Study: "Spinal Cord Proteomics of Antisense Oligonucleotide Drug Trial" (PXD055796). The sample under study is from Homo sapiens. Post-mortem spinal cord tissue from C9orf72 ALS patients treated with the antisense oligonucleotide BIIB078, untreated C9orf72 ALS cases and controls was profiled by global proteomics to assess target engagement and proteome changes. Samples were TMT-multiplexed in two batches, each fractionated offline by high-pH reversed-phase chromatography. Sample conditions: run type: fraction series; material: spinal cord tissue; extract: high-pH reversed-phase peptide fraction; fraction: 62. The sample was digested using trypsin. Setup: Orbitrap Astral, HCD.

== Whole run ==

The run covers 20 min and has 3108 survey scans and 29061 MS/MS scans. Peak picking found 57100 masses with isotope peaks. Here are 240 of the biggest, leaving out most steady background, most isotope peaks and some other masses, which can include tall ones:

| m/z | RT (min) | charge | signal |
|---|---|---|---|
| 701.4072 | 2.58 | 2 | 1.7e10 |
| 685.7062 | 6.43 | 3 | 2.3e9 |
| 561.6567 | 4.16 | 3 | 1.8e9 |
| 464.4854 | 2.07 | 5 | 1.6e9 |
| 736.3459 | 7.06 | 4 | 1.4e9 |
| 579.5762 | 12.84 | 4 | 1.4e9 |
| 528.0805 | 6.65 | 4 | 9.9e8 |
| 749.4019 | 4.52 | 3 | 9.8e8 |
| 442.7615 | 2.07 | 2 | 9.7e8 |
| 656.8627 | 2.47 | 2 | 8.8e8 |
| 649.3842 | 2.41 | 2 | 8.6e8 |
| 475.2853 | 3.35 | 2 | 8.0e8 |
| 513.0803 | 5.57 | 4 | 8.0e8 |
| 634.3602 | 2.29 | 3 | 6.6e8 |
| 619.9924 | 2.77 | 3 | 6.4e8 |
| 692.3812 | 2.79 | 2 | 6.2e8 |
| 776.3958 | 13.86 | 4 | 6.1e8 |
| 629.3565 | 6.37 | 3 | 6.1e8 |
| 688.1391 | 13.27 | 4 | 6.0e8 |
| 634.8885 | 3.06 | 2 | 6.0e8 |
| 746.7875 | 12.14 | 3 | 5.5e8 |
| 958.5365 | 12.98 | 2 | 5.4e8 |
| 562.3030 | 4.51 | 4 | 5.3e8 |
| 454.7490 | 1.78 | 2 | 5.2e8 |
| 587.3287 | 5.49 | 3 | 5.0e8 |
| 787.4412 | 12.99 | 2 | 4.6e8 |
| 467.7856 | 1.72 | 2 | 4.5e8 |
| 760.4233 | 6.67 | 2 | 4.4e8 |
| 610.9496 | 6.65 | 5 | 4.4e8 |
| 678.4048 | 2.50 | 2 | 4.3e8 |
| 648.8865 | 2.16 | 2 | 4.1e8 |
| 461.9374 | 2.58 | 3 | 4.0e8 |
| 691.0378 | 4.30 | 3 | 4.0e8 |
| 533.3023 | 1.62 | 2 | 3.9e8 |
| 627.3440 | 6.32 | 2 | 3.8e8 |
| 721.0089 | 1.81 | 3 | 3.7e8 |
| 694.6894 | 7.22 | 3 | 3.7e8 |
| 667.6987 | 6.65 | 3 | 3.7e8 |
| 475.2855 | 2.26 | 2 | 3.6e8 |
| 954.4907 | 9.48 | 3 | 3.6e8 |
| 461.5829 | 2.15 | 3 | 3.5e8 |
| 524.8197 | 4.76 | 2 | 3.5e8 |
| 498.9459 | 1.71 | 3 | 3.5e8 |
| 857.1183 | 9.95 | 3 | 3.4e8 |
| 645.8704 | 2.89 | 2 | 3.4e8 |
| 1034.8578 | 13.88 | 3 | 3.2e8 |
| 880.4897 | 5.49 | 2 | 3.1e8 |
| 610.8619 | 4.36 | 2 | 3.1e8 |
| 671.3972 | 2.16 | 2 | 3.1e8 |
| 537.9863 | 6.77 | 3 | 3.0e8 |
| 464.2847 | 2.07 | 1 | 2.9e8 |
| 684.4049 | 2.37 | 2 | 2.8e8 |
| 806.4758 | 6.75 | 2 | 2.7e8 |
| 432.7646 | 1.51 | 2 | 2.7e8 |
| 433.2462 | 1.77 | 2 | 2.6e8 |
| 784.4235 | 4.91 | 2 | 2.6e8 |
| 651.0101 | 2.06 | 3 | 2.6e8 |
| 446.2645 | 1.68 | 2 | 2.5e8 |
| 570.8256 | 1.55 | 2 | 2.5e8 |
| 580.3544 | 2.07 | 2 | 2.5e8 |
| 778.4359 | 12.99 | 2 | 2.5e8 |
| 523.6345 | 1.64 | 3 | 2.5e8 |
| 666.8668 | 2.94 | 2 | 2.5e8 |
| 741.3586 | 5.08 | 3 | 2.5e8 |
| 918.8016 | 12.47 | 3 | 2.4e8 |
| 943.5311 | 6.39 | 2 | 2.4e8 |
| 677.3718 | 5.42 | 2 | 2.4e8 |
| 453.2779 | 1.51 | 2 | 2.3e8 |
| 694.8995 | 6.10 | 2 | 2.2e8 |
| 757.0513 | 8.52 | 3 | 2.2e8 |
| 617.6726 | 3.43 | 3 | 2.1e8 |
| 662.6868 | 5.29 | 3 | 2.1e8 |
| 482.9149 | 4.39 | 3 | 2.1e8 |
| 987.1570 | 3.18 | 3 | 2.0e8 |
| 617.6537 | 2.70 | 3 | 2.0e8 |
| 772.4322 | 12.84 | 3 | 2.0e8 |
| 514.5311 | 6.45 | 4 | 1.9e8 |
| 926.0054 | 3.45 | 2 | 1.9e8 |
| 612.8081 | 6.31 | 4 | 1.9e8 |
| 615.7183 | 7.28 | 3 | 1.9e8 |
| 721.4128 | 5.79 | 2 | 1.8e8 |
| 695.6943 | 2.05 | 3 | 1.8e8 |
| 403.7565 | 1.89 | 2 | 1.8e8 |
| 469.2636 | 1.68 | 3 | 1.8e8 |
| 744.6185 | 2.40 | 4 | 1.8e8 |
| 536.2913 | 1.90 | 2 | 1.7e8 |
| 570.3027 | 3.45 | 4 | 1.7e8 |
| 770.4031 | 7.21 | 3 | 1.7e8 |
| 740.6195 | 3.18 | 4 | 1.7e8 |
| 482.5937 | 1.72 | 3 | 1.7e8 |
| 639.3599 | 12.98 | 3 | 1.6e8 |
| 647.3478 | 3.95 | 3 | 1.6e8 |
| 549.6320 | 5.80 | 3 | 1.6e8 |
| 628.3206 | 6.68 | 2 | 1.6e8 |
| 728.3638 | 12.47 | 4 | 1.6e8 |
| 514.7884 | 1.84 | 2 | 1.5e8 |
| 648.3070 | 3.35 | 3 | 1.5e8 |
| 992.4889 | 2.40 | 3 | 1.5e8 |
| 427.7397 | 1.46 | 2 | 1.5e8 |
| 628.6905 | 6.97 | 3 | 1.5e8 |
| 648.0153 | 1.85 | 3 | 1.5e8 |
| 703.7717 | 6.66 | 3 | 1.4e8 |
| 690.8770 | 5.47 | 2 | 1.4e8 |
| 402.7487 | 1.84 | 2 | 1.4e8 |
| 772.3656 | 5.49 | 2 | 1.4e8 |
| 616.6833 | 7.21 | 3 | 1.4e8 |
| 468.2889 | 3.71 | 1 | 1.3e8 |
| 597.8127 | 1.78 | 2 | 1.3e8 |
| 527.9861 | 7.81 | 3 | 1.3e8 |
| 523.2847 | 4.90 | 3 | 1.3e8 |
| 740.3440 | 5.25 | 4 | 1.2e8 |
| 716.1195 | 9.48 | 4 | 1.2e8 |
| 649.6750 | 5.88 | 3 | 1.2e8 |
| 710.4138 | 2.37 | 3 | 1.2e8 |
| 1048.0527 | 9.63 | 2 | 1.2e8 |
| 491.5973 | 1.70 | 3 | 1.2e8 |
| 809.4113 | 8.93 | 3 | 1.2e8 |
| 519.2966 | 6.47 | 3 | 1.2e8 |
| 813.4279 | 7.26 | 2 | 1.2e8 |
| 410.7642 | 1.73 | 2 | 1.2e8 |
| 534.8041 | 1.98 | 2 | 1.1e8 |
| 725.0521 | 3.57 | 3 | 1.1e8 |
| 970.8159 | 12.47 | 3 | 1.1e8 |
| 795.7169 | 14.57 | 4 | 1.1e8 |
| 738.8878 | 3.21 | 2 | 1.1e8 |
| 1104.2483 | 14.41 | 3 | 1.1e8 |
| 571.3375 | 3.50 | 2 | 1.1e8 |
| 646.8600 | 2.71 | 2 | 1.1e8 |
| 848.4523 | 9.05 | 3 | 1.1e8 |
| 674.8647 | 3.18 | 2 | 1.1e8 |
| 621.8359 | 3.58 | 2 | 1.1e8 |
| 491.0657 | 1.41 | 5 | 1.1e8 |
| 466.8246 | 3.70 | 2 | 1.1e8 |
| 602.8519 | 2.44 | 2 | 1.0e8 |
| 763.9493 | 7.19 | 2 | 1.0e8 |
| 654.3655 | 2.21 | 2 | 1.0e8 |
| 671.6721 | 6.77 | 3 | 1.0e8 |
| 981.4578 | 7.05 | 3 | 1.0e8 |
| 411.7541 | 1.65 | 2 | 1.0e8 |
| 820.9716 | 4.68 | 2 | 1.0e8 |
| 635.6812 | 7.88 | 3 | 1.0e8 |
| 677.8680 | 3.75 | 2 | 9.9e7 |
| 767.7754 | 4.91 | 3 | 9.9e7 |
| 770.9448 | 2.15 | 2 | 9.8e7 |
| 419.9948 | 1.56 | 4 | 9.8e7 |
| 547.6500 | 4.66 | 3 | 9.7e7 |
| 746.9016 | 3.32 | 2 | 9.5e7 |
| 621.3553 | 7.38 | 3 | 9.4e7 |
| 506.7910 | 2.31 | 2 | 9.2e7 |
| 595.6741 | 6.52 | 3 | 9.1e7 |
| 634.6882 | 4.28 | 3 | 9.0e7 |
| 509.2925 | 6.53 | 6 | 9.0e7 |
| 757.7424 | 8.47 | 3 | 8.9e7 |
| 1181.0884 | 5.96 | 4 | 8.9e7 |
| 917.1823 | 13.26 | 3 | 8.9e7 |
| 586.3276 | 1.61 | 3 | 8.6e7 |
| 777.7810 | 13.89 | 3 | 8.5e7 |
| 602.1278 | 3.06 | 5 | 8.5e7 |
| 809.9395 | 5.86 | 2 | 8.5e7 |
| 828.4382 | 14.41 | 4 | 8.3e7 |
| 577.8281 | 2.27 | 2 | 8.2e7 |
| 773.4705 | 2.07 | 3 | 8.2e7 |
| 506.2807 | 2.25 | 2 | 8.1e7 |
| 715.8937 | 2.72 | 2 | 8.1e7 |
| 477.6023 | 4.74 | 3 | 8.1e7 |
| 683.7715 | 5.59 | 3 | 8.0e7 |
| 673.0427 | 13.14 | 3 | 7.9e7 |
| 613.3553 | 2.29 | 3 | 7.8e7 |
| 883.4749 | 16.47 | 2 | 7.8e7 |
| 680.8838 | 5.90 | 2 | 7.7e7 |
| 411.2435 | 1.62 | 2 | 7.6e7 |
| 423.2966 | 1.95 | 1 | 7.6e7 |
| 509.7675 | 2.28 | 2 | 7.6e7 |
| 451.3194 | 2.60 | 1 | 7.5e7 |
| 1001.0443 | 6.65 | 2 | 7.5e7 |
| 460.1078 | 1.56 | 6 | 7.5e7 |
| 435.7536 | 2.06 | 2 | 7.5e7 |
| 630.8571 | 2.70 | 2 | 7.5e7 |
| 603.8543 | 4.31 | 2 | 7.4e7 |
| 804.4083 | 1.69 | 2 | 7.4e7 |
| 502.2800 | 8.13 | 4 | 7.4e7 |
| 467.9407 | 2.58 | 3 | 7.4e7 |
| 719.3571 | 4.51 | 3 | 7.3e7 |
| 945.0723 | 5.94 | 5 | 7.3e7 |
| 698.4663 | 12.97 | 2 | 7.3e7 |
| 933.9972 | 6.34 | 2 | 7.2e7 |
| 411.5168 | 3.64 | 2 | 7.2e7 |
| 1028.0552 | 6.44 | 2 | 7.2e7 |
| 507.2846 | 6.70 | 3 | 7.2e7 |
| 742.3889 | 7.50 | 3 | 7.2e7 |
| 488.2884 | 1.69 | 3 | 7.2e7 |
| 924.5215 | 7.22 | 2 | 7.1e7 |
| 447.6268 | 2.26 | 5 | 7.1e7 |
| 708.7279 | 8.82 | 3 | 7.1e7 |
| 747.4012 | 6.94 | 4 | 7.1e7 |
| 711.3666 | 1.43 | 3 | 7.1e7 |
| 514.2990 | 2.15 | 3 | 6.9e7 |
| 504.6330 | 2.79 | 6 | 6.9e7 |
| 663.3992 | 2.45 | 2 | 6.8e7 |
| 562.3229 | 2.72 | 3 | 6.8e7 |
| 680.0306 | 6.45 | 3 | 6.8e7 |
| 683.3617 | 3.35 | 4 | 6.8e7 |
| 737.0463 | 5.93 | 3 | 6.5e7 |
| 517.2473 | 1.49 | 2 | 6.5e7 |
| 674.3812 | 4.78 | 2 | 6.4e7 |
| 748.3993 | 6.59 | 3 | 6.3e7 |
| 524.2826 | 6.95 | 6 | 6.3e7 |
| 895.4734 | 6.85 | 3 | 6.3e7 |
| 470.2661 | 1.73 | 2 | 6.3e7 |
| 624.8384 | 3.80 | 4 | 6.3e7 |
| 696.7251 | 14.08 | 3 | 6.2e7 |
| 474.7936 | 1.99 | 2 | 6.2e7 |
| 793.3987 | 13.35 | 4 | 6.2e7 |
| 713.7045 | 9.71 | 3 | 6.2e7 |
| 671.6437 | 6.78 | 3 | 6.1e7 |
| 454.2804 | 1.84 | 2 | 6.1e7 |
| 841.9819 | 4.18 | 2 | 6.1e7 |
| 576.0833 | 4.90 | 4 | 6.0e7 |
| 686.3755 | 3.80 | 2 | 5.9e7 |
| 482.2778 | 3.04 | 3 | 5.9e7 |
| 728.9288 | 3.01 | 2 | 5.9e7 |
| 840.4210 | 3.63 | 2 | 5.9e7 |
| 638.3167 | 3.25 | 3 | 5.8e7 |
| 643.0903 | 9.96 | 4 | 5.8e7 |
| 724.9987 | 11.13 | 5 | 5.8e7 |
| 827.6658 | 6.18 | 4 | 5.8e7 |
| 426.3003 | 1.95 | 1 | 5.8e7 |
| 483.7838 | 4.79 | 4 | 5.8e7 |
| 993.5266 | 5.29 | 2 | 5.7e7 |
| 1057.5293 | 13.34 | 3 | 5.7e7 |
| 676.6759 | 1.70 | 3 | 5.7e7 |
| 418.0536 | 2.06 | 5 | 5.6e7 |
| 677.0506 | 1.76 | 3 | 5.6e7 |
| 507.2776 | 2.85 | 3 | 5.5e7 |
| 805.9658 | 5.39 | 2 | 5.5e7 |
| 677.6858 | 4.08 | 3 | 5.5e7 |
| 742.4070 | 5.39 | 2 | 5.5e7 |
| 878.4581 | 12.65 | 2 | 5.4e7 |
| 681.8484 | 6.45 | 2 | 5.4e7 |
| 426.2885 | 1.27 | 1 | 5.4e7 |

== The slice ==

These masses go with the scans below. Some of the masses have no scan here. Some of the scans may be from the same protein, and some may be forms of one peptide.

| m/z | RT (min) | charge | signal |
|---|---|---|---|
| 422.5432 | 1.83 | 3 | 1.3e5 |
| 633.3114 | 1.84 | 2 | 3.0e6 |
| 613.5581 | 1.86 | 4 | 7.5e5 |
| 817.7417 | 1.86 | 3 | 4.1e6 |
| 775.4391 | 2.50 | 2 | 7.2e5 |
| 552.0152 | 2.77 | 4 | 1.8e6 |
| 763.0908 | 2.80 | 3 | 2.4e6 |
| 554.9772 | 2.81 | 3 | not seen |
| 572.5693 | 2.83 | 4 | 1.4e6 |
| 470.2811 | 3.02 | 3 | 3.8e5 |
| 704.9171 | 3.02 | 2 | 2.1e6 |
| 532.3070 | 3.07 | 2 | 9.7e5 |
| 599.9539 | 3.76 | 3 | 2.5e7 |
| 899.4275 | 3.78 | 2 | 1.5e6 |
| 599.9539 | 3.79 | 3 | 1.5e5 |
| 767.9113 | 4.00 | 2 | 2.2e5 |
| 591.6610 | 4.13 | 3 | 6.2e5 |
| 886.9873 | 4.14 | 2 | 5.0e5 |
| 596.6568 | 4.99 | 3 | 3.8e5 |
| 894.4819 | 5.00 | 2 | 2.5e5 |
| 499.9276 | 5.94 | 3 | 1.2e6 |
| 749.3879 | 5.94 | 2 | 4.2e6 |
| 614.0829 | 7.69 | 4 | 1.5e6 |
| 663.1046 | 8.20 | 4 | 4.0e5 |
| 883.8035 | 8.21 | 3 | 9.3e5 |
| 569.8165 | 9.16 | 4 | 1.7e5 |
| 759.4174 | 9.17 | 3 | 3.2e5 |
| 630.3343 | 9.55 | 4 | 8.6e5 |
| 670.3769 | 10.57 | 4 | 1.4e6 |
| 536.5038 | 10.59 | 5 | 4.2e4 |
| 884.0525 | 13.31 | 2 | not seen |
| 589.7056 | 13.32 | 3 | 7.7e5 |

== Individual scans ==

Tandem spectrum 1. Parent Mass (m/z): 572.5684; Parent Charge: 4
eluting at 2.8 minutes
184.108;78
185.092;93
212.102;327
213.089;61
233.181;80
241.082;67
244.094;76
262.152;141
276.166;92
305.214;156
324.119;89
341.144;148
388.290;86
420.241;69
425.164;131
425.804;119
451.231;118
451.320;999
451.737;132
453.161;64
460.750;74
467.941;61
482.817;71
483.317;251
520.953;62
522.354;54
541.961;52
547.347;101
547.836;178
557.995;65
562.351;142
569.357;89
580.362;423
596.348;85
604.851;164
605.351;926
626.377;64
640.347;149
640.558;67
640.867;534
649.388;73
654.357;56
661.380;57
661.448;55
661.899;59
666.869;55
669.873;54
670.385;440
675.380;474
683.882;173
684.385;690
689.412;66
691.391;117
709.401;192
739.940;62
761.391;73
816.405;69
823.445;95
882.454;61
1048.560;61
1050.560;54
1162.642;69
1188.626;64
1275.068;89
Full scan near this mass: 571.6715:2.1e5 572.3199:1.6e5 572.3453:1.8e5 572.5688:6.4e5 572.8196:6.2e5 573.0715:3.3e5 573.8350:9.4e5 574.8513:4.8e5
Peak identities: y1 = 451.320, y2 = 580.362, y3 = 709.401, y4 = 823.445, y5^2+ = 460.750, b2^2+ = 425.804, b3^2+ = 483.317, b4^2+ = 547.836, b5^2+ = 605.351, b6^2+ = 640.867, b7^2+ = 684.385, y2-H2O = 562.351, y3-H2O = 691.391, b5-H2O^2+ = 596.348, b7-H2O^2+ = 675.380, int. PN-CO = 184.108, int. SP = 185.092, int. PN = 212.102, int. NE = 244.094, int. PNE = 341.144, intact tag = 305.214
Ranking:
* [TMTpro]-K[TMTpro]LDEDASPNEEK[TMTpro] 99%
From: Kinesin light chain 2 (KLC2, Q9H0B6)

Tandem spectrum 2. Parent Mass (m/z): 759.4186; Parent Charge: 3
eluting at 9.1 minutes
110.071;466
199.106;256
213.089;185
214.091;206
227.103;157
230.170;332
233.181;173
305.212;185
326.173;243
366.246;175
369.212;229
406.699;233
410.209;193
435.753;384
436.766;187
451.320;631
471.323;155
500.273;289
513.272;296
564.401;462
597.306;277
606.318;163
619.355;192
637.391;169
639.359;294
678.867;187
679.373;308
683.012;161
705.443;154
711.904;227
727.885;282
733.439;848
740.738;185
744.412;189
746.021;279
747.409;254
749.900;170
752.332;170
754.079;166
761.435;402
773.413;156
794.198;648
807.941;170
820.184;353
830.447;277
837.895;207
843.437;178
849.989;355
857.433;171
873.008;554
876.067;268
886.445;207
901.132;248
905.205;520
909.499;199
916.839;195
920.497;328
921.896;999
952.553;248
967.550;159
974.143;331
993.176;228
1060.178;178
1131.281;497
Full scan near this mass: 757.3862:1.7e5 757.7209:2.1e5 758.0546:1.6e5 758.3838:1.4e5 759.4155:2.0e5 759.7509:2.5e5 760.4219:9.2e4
Peak identities: y1 = 451.320, y2 = 564.401, y5 = 952.553, y8^2+ = 639.359, b4 = 733.439, b5^2+ = 435.753, b6^2+ = 500.273, b8^2+ = 606.318, b8-H2O^2+ = 597.306, a4 = 705.443, int. PDI = 326.173, immonium H = 110.071, intact tag = 305.212
Ranking:
* [TMTpro]-TEVVHEPDIEQMLK[TMTpro] 99%
From: Stonin-1 (STON1, Q9Y6Q2)

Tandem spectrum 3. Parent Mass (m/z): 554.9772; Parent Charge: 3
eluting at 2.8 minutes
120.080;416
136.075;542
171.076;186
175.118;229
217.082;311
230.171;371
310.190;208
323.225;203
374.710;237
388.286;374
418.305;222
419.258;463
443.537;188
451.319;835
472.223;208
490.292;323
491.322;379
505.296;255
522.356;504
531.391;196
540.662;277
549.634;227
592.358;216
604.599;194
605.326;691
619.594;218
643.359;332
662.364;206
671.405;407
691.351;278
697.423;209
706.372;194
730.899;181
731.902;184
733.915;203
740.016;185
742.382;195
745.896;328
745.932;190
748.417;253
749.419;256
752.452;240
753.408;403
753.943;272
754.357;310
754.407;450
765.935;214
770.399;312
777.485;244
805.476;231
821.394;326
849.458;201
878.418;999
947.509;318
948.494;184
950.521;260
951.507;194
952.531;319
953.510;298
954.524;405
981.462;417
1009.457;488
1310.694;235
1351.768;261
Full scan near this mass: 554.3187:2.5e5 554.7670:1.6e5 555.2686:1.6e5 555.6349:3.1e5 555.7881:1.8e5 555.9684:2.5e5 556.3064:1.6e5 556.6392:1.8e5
Peak identities: y1 = 451.319, y2 = 522.356, b2 = 491.322, b4 = 748.417, b5 = 849.458, immonium Y = 136.075
Ranking:
* [TMTpro]-SVQETYEAK[TMTpro] 75%
From: Septin-10 (SEPTIN10, Q9P0V9), if the peptide is right

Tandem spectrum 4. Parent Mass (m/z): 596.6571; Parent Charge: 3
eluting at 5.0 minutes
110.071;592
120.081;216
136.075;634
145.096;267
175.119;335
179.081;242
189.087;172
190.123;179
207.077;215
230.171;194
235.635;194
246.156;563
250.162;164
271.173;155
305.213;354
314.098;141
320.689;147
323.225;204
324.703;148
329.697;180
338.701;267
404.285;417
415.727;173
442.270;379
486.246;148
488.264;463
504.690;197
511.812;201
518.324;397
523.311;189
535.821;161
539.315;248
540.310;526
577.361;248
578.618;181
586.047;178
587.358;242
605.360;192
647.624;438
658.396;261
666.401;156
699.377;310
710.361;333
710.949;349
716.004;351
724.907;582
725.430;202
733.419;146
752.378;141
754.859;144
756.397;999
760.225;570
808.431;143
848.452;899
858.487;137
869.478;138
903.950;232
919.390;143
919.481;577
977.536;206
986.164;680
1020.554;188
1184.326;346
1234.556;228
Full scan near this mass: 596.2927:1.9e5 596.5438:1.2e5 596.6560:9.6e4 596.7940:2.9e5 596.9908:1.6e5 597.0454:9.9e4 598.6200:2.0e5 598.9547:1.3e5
Peak identities: y1 = 175.119, y2 = 246.156, y6 = 699.377, y7 = 756.397, y8 = 869.478, b1 = 404.285, b2 = 518.324, b3 = 605.360, b5 = 733.419, b6 = 848.452, b7 = 919.481, b3-H2O = 587.358, b4-H2O = 658.396, a3 = 577.361, intact tag = 305.213
Ranking:
* [TMTpro]-VNSAGDAIGLQPDAR 99%
From: Rap guanine nucleotide exchange factor 3 (RAPGEF3, O95398)

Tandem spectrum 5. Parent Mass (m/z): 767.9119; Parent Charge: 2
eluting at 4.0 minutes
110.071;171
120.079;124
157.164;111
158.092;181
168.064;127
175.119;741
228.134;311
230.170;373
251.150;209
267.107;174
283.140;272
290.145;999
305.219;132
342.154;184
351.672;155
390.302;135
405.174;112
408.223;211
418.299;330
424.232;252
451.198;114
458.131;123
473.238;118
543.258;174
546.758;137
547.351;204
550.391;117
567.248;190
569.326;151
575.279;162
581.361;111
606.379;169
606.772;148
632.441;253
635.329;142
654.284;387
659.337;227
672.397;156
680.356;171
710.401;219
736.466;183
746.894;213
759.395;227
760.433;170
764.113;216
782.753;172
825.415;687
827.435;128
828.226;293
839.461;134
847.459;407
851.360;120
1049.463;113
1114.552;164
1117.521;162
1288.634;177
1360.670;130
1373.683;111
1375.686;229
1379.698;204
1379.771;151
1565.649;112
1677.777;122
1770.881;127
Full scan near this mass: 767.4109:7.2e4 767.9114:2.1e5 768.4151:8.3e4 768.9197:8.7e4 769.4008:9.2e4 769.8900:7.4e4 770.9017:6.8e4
Peak identities: y1 = 175.119, y2 = 290.145, y3 = 405.174, y5 = 575.279, y7 = 825.415, y9 = 1117.521, b1 = 418.299, b2 = 581.361, b3 = 710.401, b4 = 847.459, y1-NH3 = 158.092, a1 = 390.302, precursor-NH3^2+ = 759.395, int. YEHI = 543.258, immonium H = 110.071
Ranking:
* [TMTpro]-LYEHIVADDR 99%
From: Lanosterol synthase (LSS, P48449)

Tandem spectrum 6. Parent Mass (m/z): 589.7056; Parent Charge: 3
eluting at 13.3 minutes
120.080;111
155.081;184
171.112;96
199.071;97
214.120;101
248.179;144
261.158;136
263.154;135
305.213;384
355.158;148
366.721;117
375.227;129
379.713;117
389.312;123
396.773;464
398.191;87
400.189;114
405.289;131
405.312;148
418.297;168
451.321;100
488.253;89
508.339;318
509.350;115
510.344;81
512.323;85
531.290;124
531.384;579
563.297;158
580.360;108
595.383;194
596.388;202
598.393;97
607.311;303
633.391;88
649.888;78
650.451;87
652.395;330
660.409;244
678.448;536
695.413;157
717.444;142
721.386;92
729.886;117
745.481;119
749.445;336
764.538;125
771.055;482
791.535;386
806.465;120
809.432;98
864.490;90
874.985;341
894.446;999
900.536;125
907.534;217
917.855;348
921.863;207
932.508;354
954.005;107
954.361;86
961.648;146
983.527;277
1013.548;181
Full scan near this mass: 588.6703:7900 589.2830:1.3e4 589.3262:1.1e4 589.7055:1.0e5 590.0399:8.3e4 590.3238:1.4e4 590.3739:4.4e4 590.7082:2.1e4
Peak identities: y1 = 451.321, y2 = 508.339, y3 = 595.383, y4 = 652.395, y5 = 749.445, y5^2+ = 375.227, y6 = 806.465, b1 = 418.297, b2 = 531.384, b3 = 678.448, b4 = 791.535, b6 = 961.648, y5-NH3^2+ = 366.721, a3 = 650.451, immonium F = 120.080, intact tag = 305.213
Ranking:
* [TMTpro]-IIFIIGGPGSGK[TMTpro] 99%
From: Adenylate kinase isoenzyme 5 (AK5, Q9Y6K8)

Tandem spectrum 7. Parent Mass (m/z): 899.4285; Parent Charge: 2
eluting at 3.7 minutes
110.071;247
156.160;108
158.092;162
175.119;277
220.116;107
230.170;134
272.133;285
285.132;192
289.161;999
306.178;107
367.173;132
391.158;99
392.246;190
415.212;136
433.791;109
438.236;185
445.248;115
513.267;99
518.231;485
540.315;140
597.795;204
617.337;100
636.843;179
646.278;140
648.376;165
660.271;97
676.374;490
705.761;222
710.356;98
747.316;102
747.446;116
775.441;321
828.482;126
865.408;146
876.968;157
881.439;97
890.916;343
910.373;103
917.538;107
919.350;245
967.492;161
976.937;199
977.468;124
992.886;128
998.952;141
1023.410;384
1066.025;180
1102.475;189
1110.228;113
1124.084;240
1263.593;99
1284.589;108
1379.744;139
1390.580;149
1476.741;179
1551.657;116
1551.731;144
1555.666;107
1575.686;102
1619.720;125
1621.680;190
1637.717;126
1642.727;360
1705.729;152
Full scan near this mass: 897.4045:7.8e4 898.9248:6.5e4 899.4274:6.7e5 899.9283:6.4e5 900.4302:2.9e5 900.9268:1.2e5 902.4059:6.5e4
Peak identities: y1 = 175.119, y2 = 289.161, y4 = 518.231, y8 = 1023.410, b1 = 392.246, b3 = 676.374, b4 = 775.441, y1-NH3 = 158.092, y2-NH3 = 272.133, b8-NH3 = 1263.593, a3 = 648.376, a4 = 747.446, precursor-NH3^2+ = 890.916, int. NFE = 391.158, immonium H = 110.071
Ranking:
* [TMTpro]-SFHVNFEDNDNR 99%
From: Carbonic anhydrase 1 (CA1, P00915)

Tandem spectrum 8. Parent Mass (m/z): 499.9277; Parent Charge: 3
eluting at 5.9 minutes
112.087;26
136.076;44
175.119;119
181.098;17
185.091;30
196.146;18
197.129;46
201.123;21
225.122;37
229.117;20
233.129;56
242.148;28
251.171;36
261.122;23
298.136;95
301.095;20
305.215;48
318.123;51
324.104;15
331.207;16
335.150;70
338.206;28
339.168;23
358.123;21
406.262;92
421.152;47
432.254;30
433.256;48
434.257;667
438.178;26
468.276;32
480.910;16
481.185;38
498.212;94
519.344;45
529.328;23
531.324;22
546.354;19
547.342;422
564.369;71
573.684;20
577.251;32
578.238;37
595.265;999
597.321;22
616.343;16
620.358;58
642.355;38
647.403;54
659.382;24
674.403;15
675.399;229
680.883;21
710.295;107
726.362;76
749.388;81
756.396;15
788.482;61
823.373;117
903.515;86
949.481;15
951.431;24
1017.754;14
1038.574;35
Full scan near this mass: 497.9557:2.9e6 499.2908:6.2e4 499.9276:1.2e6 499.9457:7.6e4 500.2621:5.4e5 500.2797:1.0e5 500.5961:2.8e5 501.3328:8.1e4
Peak identities: y1 = 175.119, y2 = 335.150, y3 = 498.212, y4 = 595.265, y4^2+ = 298.136, y5 = 710.295, y6 = 823.373, y7 = 951.431, b1 = 434.257, b2 = 547.342, b3 = 675.399, b4 = 788.482, b5 = 903.515, y2-NH3 = 318.123, y3-NH3 = 481.185, y4-H2O = 577.251, y4-NH3 = 578.238, b2-H2O = 529.328, a1 = 406.262, a2 = 519.344, a3 = 647.403, precursor^2+ = 749.388, int. LD-CO = 201.123, int. LD = 229.117, int. PY-CO = 233.129, int. IQ = 242.148, int. PY = 261.122, int. PYC[Carbamidomethyl] = 421.152, immonium R-NH3 = 112.087, immonium Y = 136.076, intact tag = 305.215
Ranking:
* [TMTpro]-EIQLDPYC[Carbamidomethyl]R 99%
From: Stonin-1 (STON1, Q9Y6Q2)
Further peaks fit a co-eluting peptide: [TMTpro]-YEELQVTVGR/3 at m/z 499.95, with y3 = 331.207, y4 = 432.254, y5 = 531.324, b2 = 597.321, y6 = 659.382, b3 = 726.362

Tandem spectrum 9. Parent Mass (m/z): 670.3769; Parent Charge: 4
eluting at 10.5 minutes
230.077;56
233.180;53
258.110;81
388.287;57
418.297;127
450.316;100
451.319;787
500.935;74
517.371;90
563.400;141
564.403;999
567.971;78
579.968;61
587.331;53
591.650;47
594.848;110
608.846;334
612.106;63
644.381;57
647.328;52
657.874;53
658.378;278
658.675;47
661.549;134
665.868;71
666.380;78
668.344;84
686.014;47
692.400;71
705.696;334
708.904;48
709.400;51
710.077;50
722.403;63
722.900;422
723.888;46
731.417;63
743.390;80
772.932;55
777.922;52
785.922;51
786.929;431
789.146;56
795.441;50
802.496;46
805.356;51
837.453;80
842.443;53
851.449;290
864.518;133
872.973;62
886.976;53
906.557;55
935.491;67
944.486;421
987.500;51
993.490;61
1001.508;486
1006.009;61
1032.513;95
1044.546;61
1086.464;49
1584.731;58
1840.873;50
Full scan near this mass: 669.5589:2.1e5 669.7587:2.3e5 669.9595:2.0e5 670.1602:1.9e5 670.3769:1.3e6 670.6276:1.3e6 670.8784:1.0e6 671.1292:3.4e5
Peak identities: y1 = 451.319, y2 = 564.403, y5 = 906.557, b1 = 418.297, b2 = 517.371, b5 = 802.496, b8^2+ = 608.846, b9^2+ = 658.378, b10^2+ = 722.900, b11^2+ = 786.929, b12^2+ = 851.449, b13^2+ = 886.976, b14^2+ = 944.486, b15^2+ = 1001.508, y14-H2O^2+ = 987.500, b11-H2O^2+ = 777.922, b12-H2O^2+ = 842.443, precursor-H2O^4+ = 665.868, int. DN = 230.077, int. EQ = 258.110
Ranking:
* [TMTpro]-LVVADREEVEQEADNILK[TMTpro] 99%
From: Diphthine methyl ester synthase (DPH5, Q9H2P9)

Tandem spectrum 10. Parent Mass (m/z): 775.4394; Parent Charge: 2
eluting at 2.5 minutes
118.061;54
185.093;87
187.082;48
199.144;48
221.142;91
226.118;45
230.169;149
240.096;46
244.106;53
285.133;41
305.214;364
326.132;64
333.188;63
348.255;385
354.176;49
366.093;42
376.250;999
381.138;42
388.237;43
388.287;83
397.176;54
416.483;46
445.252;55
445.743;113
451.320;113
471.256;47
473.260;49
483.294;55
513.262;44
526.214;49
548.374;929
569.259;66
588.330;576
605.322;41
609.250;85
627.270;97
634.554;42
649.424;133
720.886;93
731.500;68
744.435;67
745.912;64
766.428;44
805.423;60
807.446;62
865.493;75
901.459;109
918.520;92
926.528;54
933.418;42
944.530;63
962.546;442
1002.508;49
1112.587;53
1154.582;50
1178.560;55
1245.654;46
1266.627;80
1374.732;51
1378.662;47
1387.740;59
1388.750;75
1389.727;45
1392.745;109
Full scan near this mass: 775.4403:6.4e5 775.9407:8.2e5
Peak identities: y1 = 451.320, y2 = 548.374, y3 = 649.424, y5 = 865.493, y6 = 962.546, b1 = 376.250, b3 = 588.330, b6 = 901.459, b7 = 1002.508, y6-H2O = 944.530, y6-NH3^2+ = 473.260, a1 = 348.255, precursor-H2O^2+ = 766.428, int. PS = 185.093, int. PDPSE = 526.214, intact tag = 305.214
Ranking:
* [TMTpro]-APDPSETPK[TMTpro] 99%
From: Actin-binding LIM protein 1 (ABLIM1, O14639)

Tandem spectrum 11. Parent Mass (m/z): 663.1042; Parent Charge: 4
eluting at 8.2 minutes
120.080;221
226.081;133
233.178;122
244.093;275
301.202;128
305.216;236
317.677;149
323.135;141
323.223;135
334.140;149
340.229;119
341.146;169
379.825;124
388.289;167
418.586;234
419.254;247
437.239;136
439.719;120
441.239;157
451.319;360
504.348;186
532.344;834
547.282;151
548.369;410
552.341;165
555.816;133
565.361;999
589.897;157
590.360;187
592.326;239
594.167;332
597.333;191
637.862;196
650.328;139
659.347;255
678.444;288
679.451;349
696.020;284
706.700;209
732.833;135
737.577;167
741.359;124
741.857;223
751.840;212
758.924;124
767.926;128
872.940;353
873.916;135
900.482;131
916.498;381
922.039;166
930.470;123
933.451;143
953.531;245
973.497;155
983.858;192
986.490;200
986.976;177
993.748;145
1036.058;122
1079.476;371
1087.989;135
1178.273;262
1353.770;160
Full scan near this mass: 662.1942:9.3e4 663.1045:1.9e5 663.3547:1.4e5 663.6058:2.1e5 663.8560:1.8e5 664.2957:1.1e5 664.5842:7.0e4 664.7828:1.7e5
Peak identities: y1 = 451.319, y2 = 565.361, y3 = 678.444, y11^2+ = 767.926, b1 = 419.254, b2 = 532.344, y9-NH3^2+ = 637.862, y11-H2O^2+ = 758.924, a2 = 504.348, int. PEN-H2O = 323.135, int. PEN = 341.146, intact tag = 305.216
Ranking:
* [TMTpro]-NLPENENNETGLENVINK[TMTpro] 90%
From: E3 ubiquitin-protein ligase UBR1 (UBR1, Q8IWV7)

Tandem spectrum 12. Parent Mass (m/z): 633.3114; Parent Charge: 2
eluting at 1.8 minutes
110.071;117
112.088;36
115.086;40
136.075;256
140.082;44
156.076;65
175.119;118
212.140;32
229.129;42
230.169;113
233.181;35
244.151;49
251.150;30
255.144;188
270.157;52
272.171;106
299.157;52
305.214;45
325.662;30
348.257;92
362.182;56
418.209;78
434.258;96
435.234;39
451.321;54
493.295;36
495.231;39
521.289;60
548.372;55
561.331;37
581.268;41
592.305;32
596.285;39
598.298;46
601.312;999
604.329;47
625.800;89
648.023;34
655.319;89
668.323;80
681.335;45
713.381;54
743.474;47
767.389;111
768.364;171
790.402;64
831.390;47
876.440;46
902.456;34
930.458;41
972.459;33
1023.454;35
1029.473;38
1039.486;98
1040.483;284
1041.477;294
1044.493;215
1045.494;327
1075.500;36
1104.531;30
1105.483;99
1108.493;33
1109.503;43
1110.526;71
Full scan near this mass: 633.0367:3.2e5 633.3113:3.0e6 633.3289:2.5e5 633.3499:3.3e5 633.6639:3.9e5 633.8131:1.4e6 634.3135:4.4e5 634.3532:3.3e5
Peak identities: y1 = 175.119, y2 = 272.171, y3 = 435.234, y4 = 598.298, b1 = 434.258, b2 = 521.289, b3 = 668.323, b4 = 831.390, y2-NH3 = 255.144, y3-NH3 = 418.209, y4-NH3 = 581.268, y5-CH4SO = 681.335, y6-CH4SO = 768.364, b3-CH4SO = 604.329, b4-CH4SO = 767.389, b5-CH4SO = 930.458, a2 = 493.295, precursor-CH4SO^2+ = 601.312, immonium R-NH3 = 112.088, immonium Y = 136.075, intact tag = 305.214
Ranking:
* [TMTpro]-ESM[Oxidation]YYPR 99%
From: Ganglioside-induced differentiation-associated protein 1 (GDAP1, Q8TB36)

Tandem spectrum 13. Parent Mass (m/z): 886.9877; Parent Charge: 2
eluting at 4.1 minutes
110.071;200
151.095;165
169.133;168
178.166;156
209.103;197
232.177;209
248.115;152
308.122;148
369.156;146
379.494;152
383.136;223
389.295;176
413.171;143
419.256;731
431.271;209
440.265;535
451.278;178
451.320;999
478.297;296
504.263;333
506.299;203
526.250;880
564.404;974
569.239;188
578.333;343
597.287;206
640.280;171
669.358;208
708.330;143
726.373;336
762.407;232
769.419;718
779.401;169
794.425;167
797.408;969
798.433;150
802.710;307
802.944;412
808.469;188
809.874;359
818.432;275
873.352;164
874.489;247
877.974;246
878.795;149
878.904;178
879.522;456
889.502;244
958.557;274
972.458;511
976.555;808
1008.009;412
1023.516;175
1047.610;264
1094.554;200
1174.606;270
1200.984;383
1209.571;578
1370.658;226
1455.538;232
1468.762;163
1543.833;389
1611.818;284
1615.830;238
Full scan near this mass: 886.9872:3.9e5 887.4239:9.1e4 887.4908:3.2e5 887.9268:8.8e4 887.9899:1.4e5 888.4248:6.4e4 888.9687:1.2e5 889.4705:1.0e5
Peak identities: y1 = 451.320, y2 = 564.404, y4 = 808.469, y5 = 879.522, y5^2+ = 440.265, y6 = 976.555, y7 = 1047.610, b1 = 419.256, b2 = 506.299, b3 = 669.358, b4 = 726.373, b5 = 797.408, b8 = 1094.554, b9 = 1209.571, y6-H2O = 958.557, b5-H2O = 779.401, a2 = 478.297, a5 = 769.419, precursor-H2O^2+ = 877.974, int. SYG = 308.122, int. PAEDI = 526.250
Ranking:
* [TMTpro]-NSYGAPAEDIK[TMTpro] 99%
From: Catenin delta-2 (CTNND2, Q9UQB3)

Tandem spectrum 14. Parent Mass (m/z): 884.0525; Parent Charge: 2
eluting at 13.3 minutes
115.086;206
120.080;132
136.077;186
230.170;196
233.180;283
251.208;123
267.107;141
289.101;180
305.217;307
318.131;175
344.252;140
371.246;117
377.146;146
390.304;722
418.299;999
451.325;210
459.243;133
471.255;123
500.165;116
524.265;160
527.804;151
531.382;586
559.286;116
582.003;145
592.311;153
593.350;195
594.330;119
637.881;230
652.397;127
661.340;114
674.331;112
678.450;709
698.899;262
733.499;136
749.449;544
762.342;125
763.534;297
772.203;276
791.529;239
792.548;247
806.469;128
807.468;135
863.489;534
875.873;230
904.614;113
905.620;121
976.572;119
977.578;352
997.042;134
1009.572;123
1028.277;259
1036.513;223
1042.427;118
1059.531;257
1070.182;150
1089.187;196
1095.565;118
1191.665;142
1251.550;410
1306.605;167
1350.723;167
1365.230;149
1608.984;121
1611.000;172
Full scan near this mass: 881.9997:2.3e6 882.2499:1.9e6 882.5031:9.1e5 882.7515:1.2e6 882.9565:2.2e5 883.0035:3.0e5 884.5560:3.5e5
Same neutral mass as scan 6, at another charge and at about the same time. Recurring here: scan 6's b1, b2, b3, b4, y1, y4, y5 and y6.
Peak identities: y1 = 451.325, y4 = 652.397, y5 = 749.449, y6 = 806.469, y7 = 863.489, y8 = 976.572, b1 = 418.299, b2 = 531.382, b3 = 678.450, b4 = 791.529, b5 = 904.614, a1 = 390.304, a4 = 763.534, immonium F = 120.080, intact tag = 305.217, b5 isotope = 905.620
Ranking:
* [TMTpro]-IIFIIGGPGSGK[TMTpro] 99%
From: Adenylate kinase isoenzyme 5 (AK5, Q9Y6K8)

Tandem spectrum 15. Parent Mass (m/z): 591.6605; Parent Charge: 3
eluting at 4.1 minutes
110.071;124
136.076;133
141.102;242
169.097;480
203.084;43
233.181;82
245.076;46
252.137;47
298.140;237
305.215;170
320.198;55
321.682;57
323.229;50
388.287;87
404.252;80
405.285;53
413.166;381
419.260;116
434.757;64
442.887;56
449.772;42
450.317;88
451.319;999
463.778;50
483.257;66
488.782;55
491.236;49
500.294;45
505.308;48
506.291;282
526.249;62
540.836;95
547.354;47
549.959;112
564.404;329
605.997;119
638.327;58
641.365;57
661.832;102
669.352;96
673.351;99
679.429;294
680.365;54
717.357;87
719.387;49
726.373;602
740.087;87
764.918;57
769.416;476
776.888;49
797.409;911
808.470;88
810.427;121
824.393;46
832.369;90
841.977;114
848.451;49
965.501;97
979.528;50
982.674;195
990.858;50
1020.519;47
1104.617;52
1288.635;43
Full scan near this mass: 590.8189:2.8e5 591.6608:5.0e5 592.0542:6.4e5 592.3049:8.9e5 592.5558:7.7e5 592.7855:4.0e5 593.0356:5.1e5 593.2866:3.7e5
Same neutral mass as scan 13, in a different charge state and at about the same time. The peaks in common include scan 13's b1, b2, b3, b4, b5, y1, y2 and y4.
Peak identities: y1 = 451.319, y2 = 564.404, y3 = 679.429, y4 = 808.470, y6^2+ = 488.782, y8 = 1104.617, b1 = 419.260, b2 = 506.291, b3 = 669.352, b4 = 726.373, b5 = 797.409, b7 = 965.501, a5 = 769.416, int. AP-CO = 141.102, int. AP = 169.097, int. ED = 245.076, int. PAE = 298.140, int. PAED = 413.166, int. PAEDI = 526.249, immonium Y = 136.076, intact tag = 305.215
Ranking:
* [TMTpro]-NSYGAPAEDIK[TMTpro] 99%
From: Catenin delta-2 (CTNND2, Q9UQB3)

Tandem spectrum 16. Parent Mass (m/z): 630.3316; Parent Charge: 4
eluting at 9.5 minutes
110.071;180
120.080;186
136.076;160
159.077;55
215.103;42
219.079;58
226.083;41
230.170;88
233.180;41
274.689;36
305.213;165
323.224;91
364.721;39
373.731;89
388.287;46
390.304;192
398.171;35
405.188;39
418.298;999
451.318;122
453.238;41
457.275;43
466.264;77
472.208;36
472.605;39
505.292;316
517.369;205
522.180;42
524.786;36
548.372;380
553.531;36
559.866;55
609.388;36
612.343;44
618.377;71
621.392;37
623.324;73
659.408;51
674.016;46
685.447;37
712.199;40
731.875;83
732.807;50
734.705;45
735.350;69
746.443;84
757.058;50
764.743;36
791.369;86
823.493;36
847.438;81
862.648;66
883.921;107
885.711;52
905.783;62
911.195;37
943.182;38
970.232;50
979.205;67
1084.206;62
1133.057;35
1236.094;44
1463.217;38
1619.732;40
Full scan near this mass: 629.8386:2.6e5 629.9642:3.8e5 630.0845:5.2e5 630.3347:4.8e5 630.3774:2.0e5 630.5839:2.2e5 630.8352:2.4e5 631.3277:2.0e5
Peak identities: y1 = 451.318, y2 = 548.372, y2^2+ = 274.689, y4 = 823.493, b2 = 505.292, b3 = 618.377, y3-NH3 = 659.408, int. EDYN = 522.180, immonium F = 120.080, immonium Y = 136.076, intact tag = 305.213
Ranking:
* [TMTpro]-AEIQNAEDYNEIFQPK[TMTpro] isolated at M+1 70%
* [TMTpro]-AEIQNAEDYN[Deamidated]EIFQPK[TMTpro] 5%
From: Katanin p80 WD40 repeat-containing subunit B1 (KATNB1, Q9BVA0), if the peptide is right

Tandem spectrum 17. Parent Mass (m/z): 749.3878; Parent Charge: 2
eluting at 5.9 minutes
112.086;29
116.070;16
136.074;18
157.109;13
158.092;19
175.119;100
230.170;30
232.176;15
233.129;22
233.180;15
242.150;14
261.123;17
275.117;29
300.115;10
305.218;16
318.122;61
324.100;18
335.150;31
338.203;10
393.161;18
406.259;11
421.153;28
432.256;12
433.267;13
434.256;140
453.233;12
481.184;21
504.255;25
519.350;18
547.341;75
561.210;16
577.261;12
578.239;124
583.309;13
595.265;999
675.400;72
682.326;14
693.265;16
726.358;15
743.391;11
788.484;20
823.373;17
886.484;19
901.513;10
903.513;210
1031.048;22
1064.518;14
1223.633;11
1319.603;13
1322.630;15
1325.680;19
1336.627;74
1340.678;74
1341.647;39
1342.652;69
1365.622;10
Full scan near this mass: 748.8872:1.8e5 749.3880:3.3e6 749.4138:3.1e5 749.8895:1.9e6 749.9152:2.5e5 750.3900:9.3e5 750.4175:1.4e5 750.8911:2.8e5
Same neutral mass as scan 8, in a different charge state and at about the same time. Recurring here: that scan's b2, b3, b4, b5, y1, y2, y4 and y6.
Peak identities: y1 = 175.119, y2 = 335.150, y4 = 595.265, y6 = 823.373, y8 = 1064.518, b1 = 434.256, b2 = 547.341, b3 = 675.400, b4 = 788.484, b5 = 903.513, y1-H2O = 157.109, y1-NH3 = 158.092, y2-NH3 = 318.122, y3-NH3 = 481.184, y4-NH3 = 578.239, y5-NH3 = 693.265, b5-NH3 = 886.484, a1 = 406.259, a2 = 519.350, int. PY-CO = 233.129, int. IQ = 242.150, int. PY = 261.123, int. YC[Carbamidomethyl] = 324.100, int. PYC[Carbamidomethyl] = 421.153, immonium R-NH3 = 112.086, immonium Y = 136.074
Ranking:
* [TMTpro]-EIQLDPYC[Carbamidomethyl]R 99%
From: Stonin-1 (STON1, Q9Y6Q2)

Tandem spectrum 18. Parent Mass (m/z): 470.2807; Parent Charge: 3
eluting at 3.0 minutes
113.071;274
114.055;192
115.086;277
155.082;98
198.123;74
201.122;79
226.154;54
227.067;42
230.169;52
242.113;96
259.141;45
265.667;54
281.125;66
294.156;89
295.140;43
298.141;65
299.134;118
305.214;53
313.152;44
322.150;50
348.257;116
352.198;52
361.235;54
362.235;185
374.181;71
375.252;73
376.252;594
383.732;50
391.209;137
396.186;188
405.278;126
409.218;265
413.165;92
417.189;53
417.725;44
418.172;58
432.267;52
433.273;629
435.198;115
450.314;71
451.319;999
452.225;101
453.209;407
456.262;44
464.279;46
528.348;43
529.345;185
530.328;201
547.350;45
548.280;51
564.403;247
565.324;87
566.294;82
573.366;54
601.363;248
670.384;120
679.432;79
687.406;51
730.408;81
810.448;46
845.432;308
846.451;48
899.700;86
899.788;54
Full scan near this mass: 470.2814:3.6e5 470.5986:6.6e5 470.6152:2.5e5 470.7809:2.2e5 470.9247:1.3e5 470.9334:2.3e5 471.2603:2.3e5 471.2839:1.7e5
Relative to scan 15, this peptide measures about 364.14 Da lighter. Shared peaks include scan 15's y1, y2 and y3. Moved by the same mass: scan 15's b4 to 362.235 (b1 here), b5 to 433.273 (b2 here), b7 to 601.363 (b4 here).
Peak identities: y1 = 451.319, y2 = 564.403, y3 = 679.432, b1 = 362.235, b2 = 433.273, b3 = 530.328, b4 = 601.363, b5 = 730.408, b6 = 845.432, a2 = 405.278, a4 = 573.366, precursor-H2O^3+ = 464.279, int. PAE = 298.141, int. PAED = 413.165, intact tag = 305.214
Ranking:
* [TMTpro]-GAPAEDIK[TMTpro] 99%
From: Catenin delta-2 (CTNND2, Q9UQB3)

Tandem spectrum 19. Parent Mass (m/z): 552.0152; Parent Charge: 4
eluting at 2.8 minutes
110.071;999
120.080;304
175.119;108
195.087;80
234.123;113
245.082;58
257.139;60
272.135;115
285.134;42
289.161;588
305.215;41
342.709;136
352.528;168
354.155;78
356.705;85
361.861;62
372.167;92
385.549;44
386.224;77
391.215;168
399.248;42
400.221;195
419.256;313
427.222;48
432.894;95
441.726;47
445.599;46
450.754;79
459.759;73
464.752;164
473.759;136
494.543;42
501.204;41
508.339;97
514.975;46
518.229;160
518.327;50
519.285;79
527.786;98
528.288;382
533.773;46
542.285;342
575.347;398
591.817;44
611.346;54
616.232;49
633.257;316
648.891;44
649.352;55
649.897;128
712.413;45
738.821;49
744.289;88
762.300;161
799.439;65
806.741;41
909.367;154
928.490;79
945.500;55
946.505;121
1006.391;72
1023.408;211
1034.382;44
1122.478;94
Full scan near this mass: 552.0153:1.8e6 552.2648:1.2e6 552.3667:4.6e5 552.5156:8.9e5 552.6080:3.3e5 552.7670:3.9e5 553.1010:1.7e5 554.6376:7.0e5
Compared with scan 7, this peptide measures about 407.19 Da heavier. Recurring here: scan 7's y1, y2, y4 and y8. Moved by the same mass: scan 7's b1 to 799.439 (b5 here).
Peak identities: y1 = 175.119, y2 = 289.161, y4 = 518.229, y5 = 633.257, y6 = 762.300, y7 = 909.367, y8 = 1023.408, y9 = 1122.478, b1 = 419.256, b2 = 518.327, b3 = 575.347, b4 = 712.413, b4^2+ = 356.705, b5 = 799.439, b5^2+ = 400.221, b6 = 946.505, b6^2+ = 473.759, b7^2+ = 542.285, b7^3+ = 361.861, b8^2+ = 591.817, b9^3+ = 432.894, y2-NH3 = 272.135, y4-NH3 = 501.204, y5-NH3 = 616.232, y6-H2O = 744.289, y8-NH3 = 1006.391, b5-H2O^2+ = 391.215, b6-H2O = 928.490, b6-H2O^2+ = 464.752, b7-NH3^2+ = 533.773, int. GH = 195.087, int. FH-CO = 257.139, int. FH = 285.134, int. HSF-H2O = 354.155, int. HSF = 372.167, immonium H = 110.071, immonium F = 120.080, intact tag = 305.215
Ranking:
* [TMTpro]-NVGHSFHVNFEDNDNR 99%
From: Carbonic anhydrase 1 (CA1, P00915)

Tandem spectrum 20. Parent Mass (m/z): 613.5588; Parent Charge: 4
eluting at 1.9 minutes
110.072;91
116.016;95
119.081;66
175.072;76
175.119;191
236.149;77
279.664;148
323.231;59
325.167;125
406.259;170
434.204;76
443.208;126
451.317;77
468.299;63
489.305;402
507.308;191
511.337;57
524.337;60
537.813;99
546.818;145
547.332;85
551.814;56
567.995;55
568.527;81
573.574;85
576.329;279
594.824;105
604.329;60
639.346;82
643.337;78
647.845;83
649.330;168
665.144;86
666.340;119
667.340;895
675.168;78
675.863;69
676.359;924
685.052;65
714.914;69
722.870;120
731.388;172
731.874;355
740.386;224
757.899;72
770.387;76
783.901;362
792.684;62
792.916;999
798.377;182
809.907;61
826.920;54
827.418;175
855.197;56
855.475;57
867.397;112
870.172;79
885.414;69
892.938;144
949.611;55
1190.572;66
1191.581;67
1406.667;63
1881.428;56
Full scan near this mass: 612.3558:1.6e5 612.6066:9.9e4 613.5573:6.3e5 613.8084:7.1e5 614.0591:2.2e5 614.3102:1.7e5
Peak identities: y1 = 175.119, y5^2+ = 489.305, y6^2+ = 546.818, y7^2+ = 604.329, y8^2+ = 647.845, y9^2+ = 676.359, y10^2+ = 740.386, y11^2+ = 783.901, y12^2+ = 827.418, y13^2+ = 892.938, b1 = 406.259, b2 = 507.308, b3 = 667.340, b4 = 798.377, b5 = 885.414, y6-H2O^2+ = 537.813, y10-H2O^2+ = 731.388, y10-NH3^2+ = 731.874, b3-H2O = 649.330, b5-H2O = 867.397, a3 = 639.346, a4 = 770.387, int. SS = 175.072
Ranking:
* [TMTpro]-TTC[Carbamidomethyl]MSSQGSDDEQIK[TMTpro]R 99%
From: Septin-10 (SEPTIN10, Q9P0V9)

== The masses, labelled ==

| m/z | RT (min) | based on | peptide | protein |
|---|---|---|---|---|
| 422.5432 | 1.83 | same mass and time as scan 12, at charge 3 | [TMTpro]-ESM[Oxidation]YYPR | GDAP1 |
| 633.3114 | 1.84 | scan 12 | [TMTpro]-ESM[Oxidation]YYPR | GDAP1 |
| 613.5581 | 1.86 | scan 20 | [TMTpro]-TTC[Carbamidomethyl]MSSQGSDDEQIK[TMTpro]R | SEPTIN10 |
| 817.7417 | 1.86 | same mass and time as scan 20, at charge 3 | [TMTpro]-TTC[Carbamidomethyl]MSSQGSDDEQIK[TMTpro]R | SEPTIN10 |
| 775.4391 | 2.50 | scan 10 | [TMTpro]-APDPSETPK[TMTpro] | ABLIM1 |
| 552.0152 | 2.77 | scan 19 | [TMTpro]-NVGHSFHVNFEDNDNR | CA1 |
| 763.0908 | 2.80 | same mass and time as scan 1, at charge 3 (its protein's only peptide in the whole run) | [TMTpro]-K[TMTpro]LDEDASPNEEK[TMTpro] | KLC2 (rests on one peptide) |
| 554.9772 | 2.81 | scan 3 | [TMTpro]-SVQETYEAK[TMTpro] (uncertain) | SEPTIN10, if the peptide is right |
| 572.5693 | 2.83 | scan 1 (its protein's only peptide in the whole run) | [TMTpro]-K[TMTpro]LDEDASPNEEK[TMTpro] | KLC2 (rests on one peptide) |
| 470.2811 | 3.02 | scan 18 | [TMTpro]-GAPAEDIK[TMTpro] | CTNND2 |
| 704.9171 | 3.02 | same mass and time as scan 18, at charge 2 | [TMTpro]-GAPAEDIK[TMTpro] | CTNND2 |
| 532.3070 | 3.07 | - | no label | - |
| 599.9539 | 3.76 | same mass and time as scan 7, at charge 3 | [TMTpro]-SFHVNFEDNDNR | CA1 |
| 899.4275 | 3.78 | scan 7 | [TMTpro]-SFHVNFEDNDNR | CA1 |
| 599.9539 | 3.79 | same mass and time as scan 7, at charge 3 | [TMTpro]-SFHVNFEDNDNR | CA1 |
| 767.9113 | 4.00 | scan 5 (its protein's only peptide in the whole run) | [TMTpro]-LYEHIVADDR | LSS (rests on one peptide) |
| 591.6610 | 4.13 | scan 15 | [TMTpro]-NSYGAPAEDIK[TMTpro] | CTNND2 |
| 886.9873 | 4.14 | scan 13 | [TMTpro]-NSYGAPAEDIK[TMTpro] | CTNND2 |
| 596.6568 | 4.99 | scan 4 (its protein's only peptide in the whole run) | [TMTpro]-VNSAGDAIGLQPDAR | RAPGEF3 (rests on one peptide) |
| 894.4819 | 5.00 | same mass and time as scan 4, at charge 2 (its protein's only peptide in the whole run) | [TMTpro]-VNSAGDAIGLQPDAR | RAPGEF3 (rests on one peptide) |
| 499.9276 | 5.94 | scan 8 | [TMTpro]-EIQLDPYC[Carbamidomethyl]R | STON1 |
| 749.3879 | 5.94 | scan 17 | [TMTpro]-EIQLDPYC[Carbamidomethyl]R | STON1 |
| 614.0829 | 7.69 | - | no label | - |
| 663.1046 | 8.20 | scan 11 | [TMTpro]-NLPENENNETGLENVINK[TMTpro] | UBR1 |
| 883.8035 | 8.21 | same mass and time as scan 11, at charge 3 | [TMTpro]-NLPENENNETGLENVINK[TMTpro] | UBR1 |
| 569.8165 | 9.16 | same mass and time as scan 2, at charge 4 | [TMTpro]-TEVVHEPDIEQMLK[TMTpro] | STON1 |
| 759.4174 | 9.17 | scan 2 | [TMTpro]-TEVVHEPDIEQMLK[TMTpro] | STON1 |
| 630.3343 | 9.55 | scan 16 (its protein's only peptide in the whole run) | [TMTpro]-AEIQNAEDYNEIFQPK[TMTpro] isolated at M+1 (uncertain) | KATNB1, if the peptide is right (rests on one peptide) |
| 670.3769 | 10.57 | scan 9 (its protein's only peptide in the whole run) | [TMTpro]-LVVADREEVEQEADNILK[TMTpro] | DPH5 (rests on one peptide) |
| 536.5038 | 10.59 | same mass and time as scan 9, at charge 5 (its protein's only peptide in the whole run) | [TMTpro]-LVVADREEVEQEADNILK[TMTpro] | DPH5 (rests on one peptide) |
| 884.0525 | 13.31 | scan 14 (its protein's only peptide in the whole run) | [TMTpro]-IIFIIGGPGSGK[TMTpro] | AK5 (rests on one peptide) |
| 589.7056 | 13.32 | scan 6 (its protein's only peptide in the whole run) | [TMTpro]-IIFIIGGPGSGK[TMTpro] | AK5 (rests on one peptide) |

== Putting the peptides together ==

- Scans 2, 8 and 17: 2 peptides of Stonin-1 (STON1, Q9Y6Q2). These scans cover residues 321-329 and 364-377 of its 735 residues.
- Scans 7 and 19: 2 peptides of Carbonic anhydrase 1 (CA1, P00915). These scans cover residues 62-77 of its 261 residues.
- Scans 13, 15 and 18: 2 peptides of Catenin delta-2 (CTNND2, Q9UQB3). These scans cover residues 1126-1136 of its 1225 residues.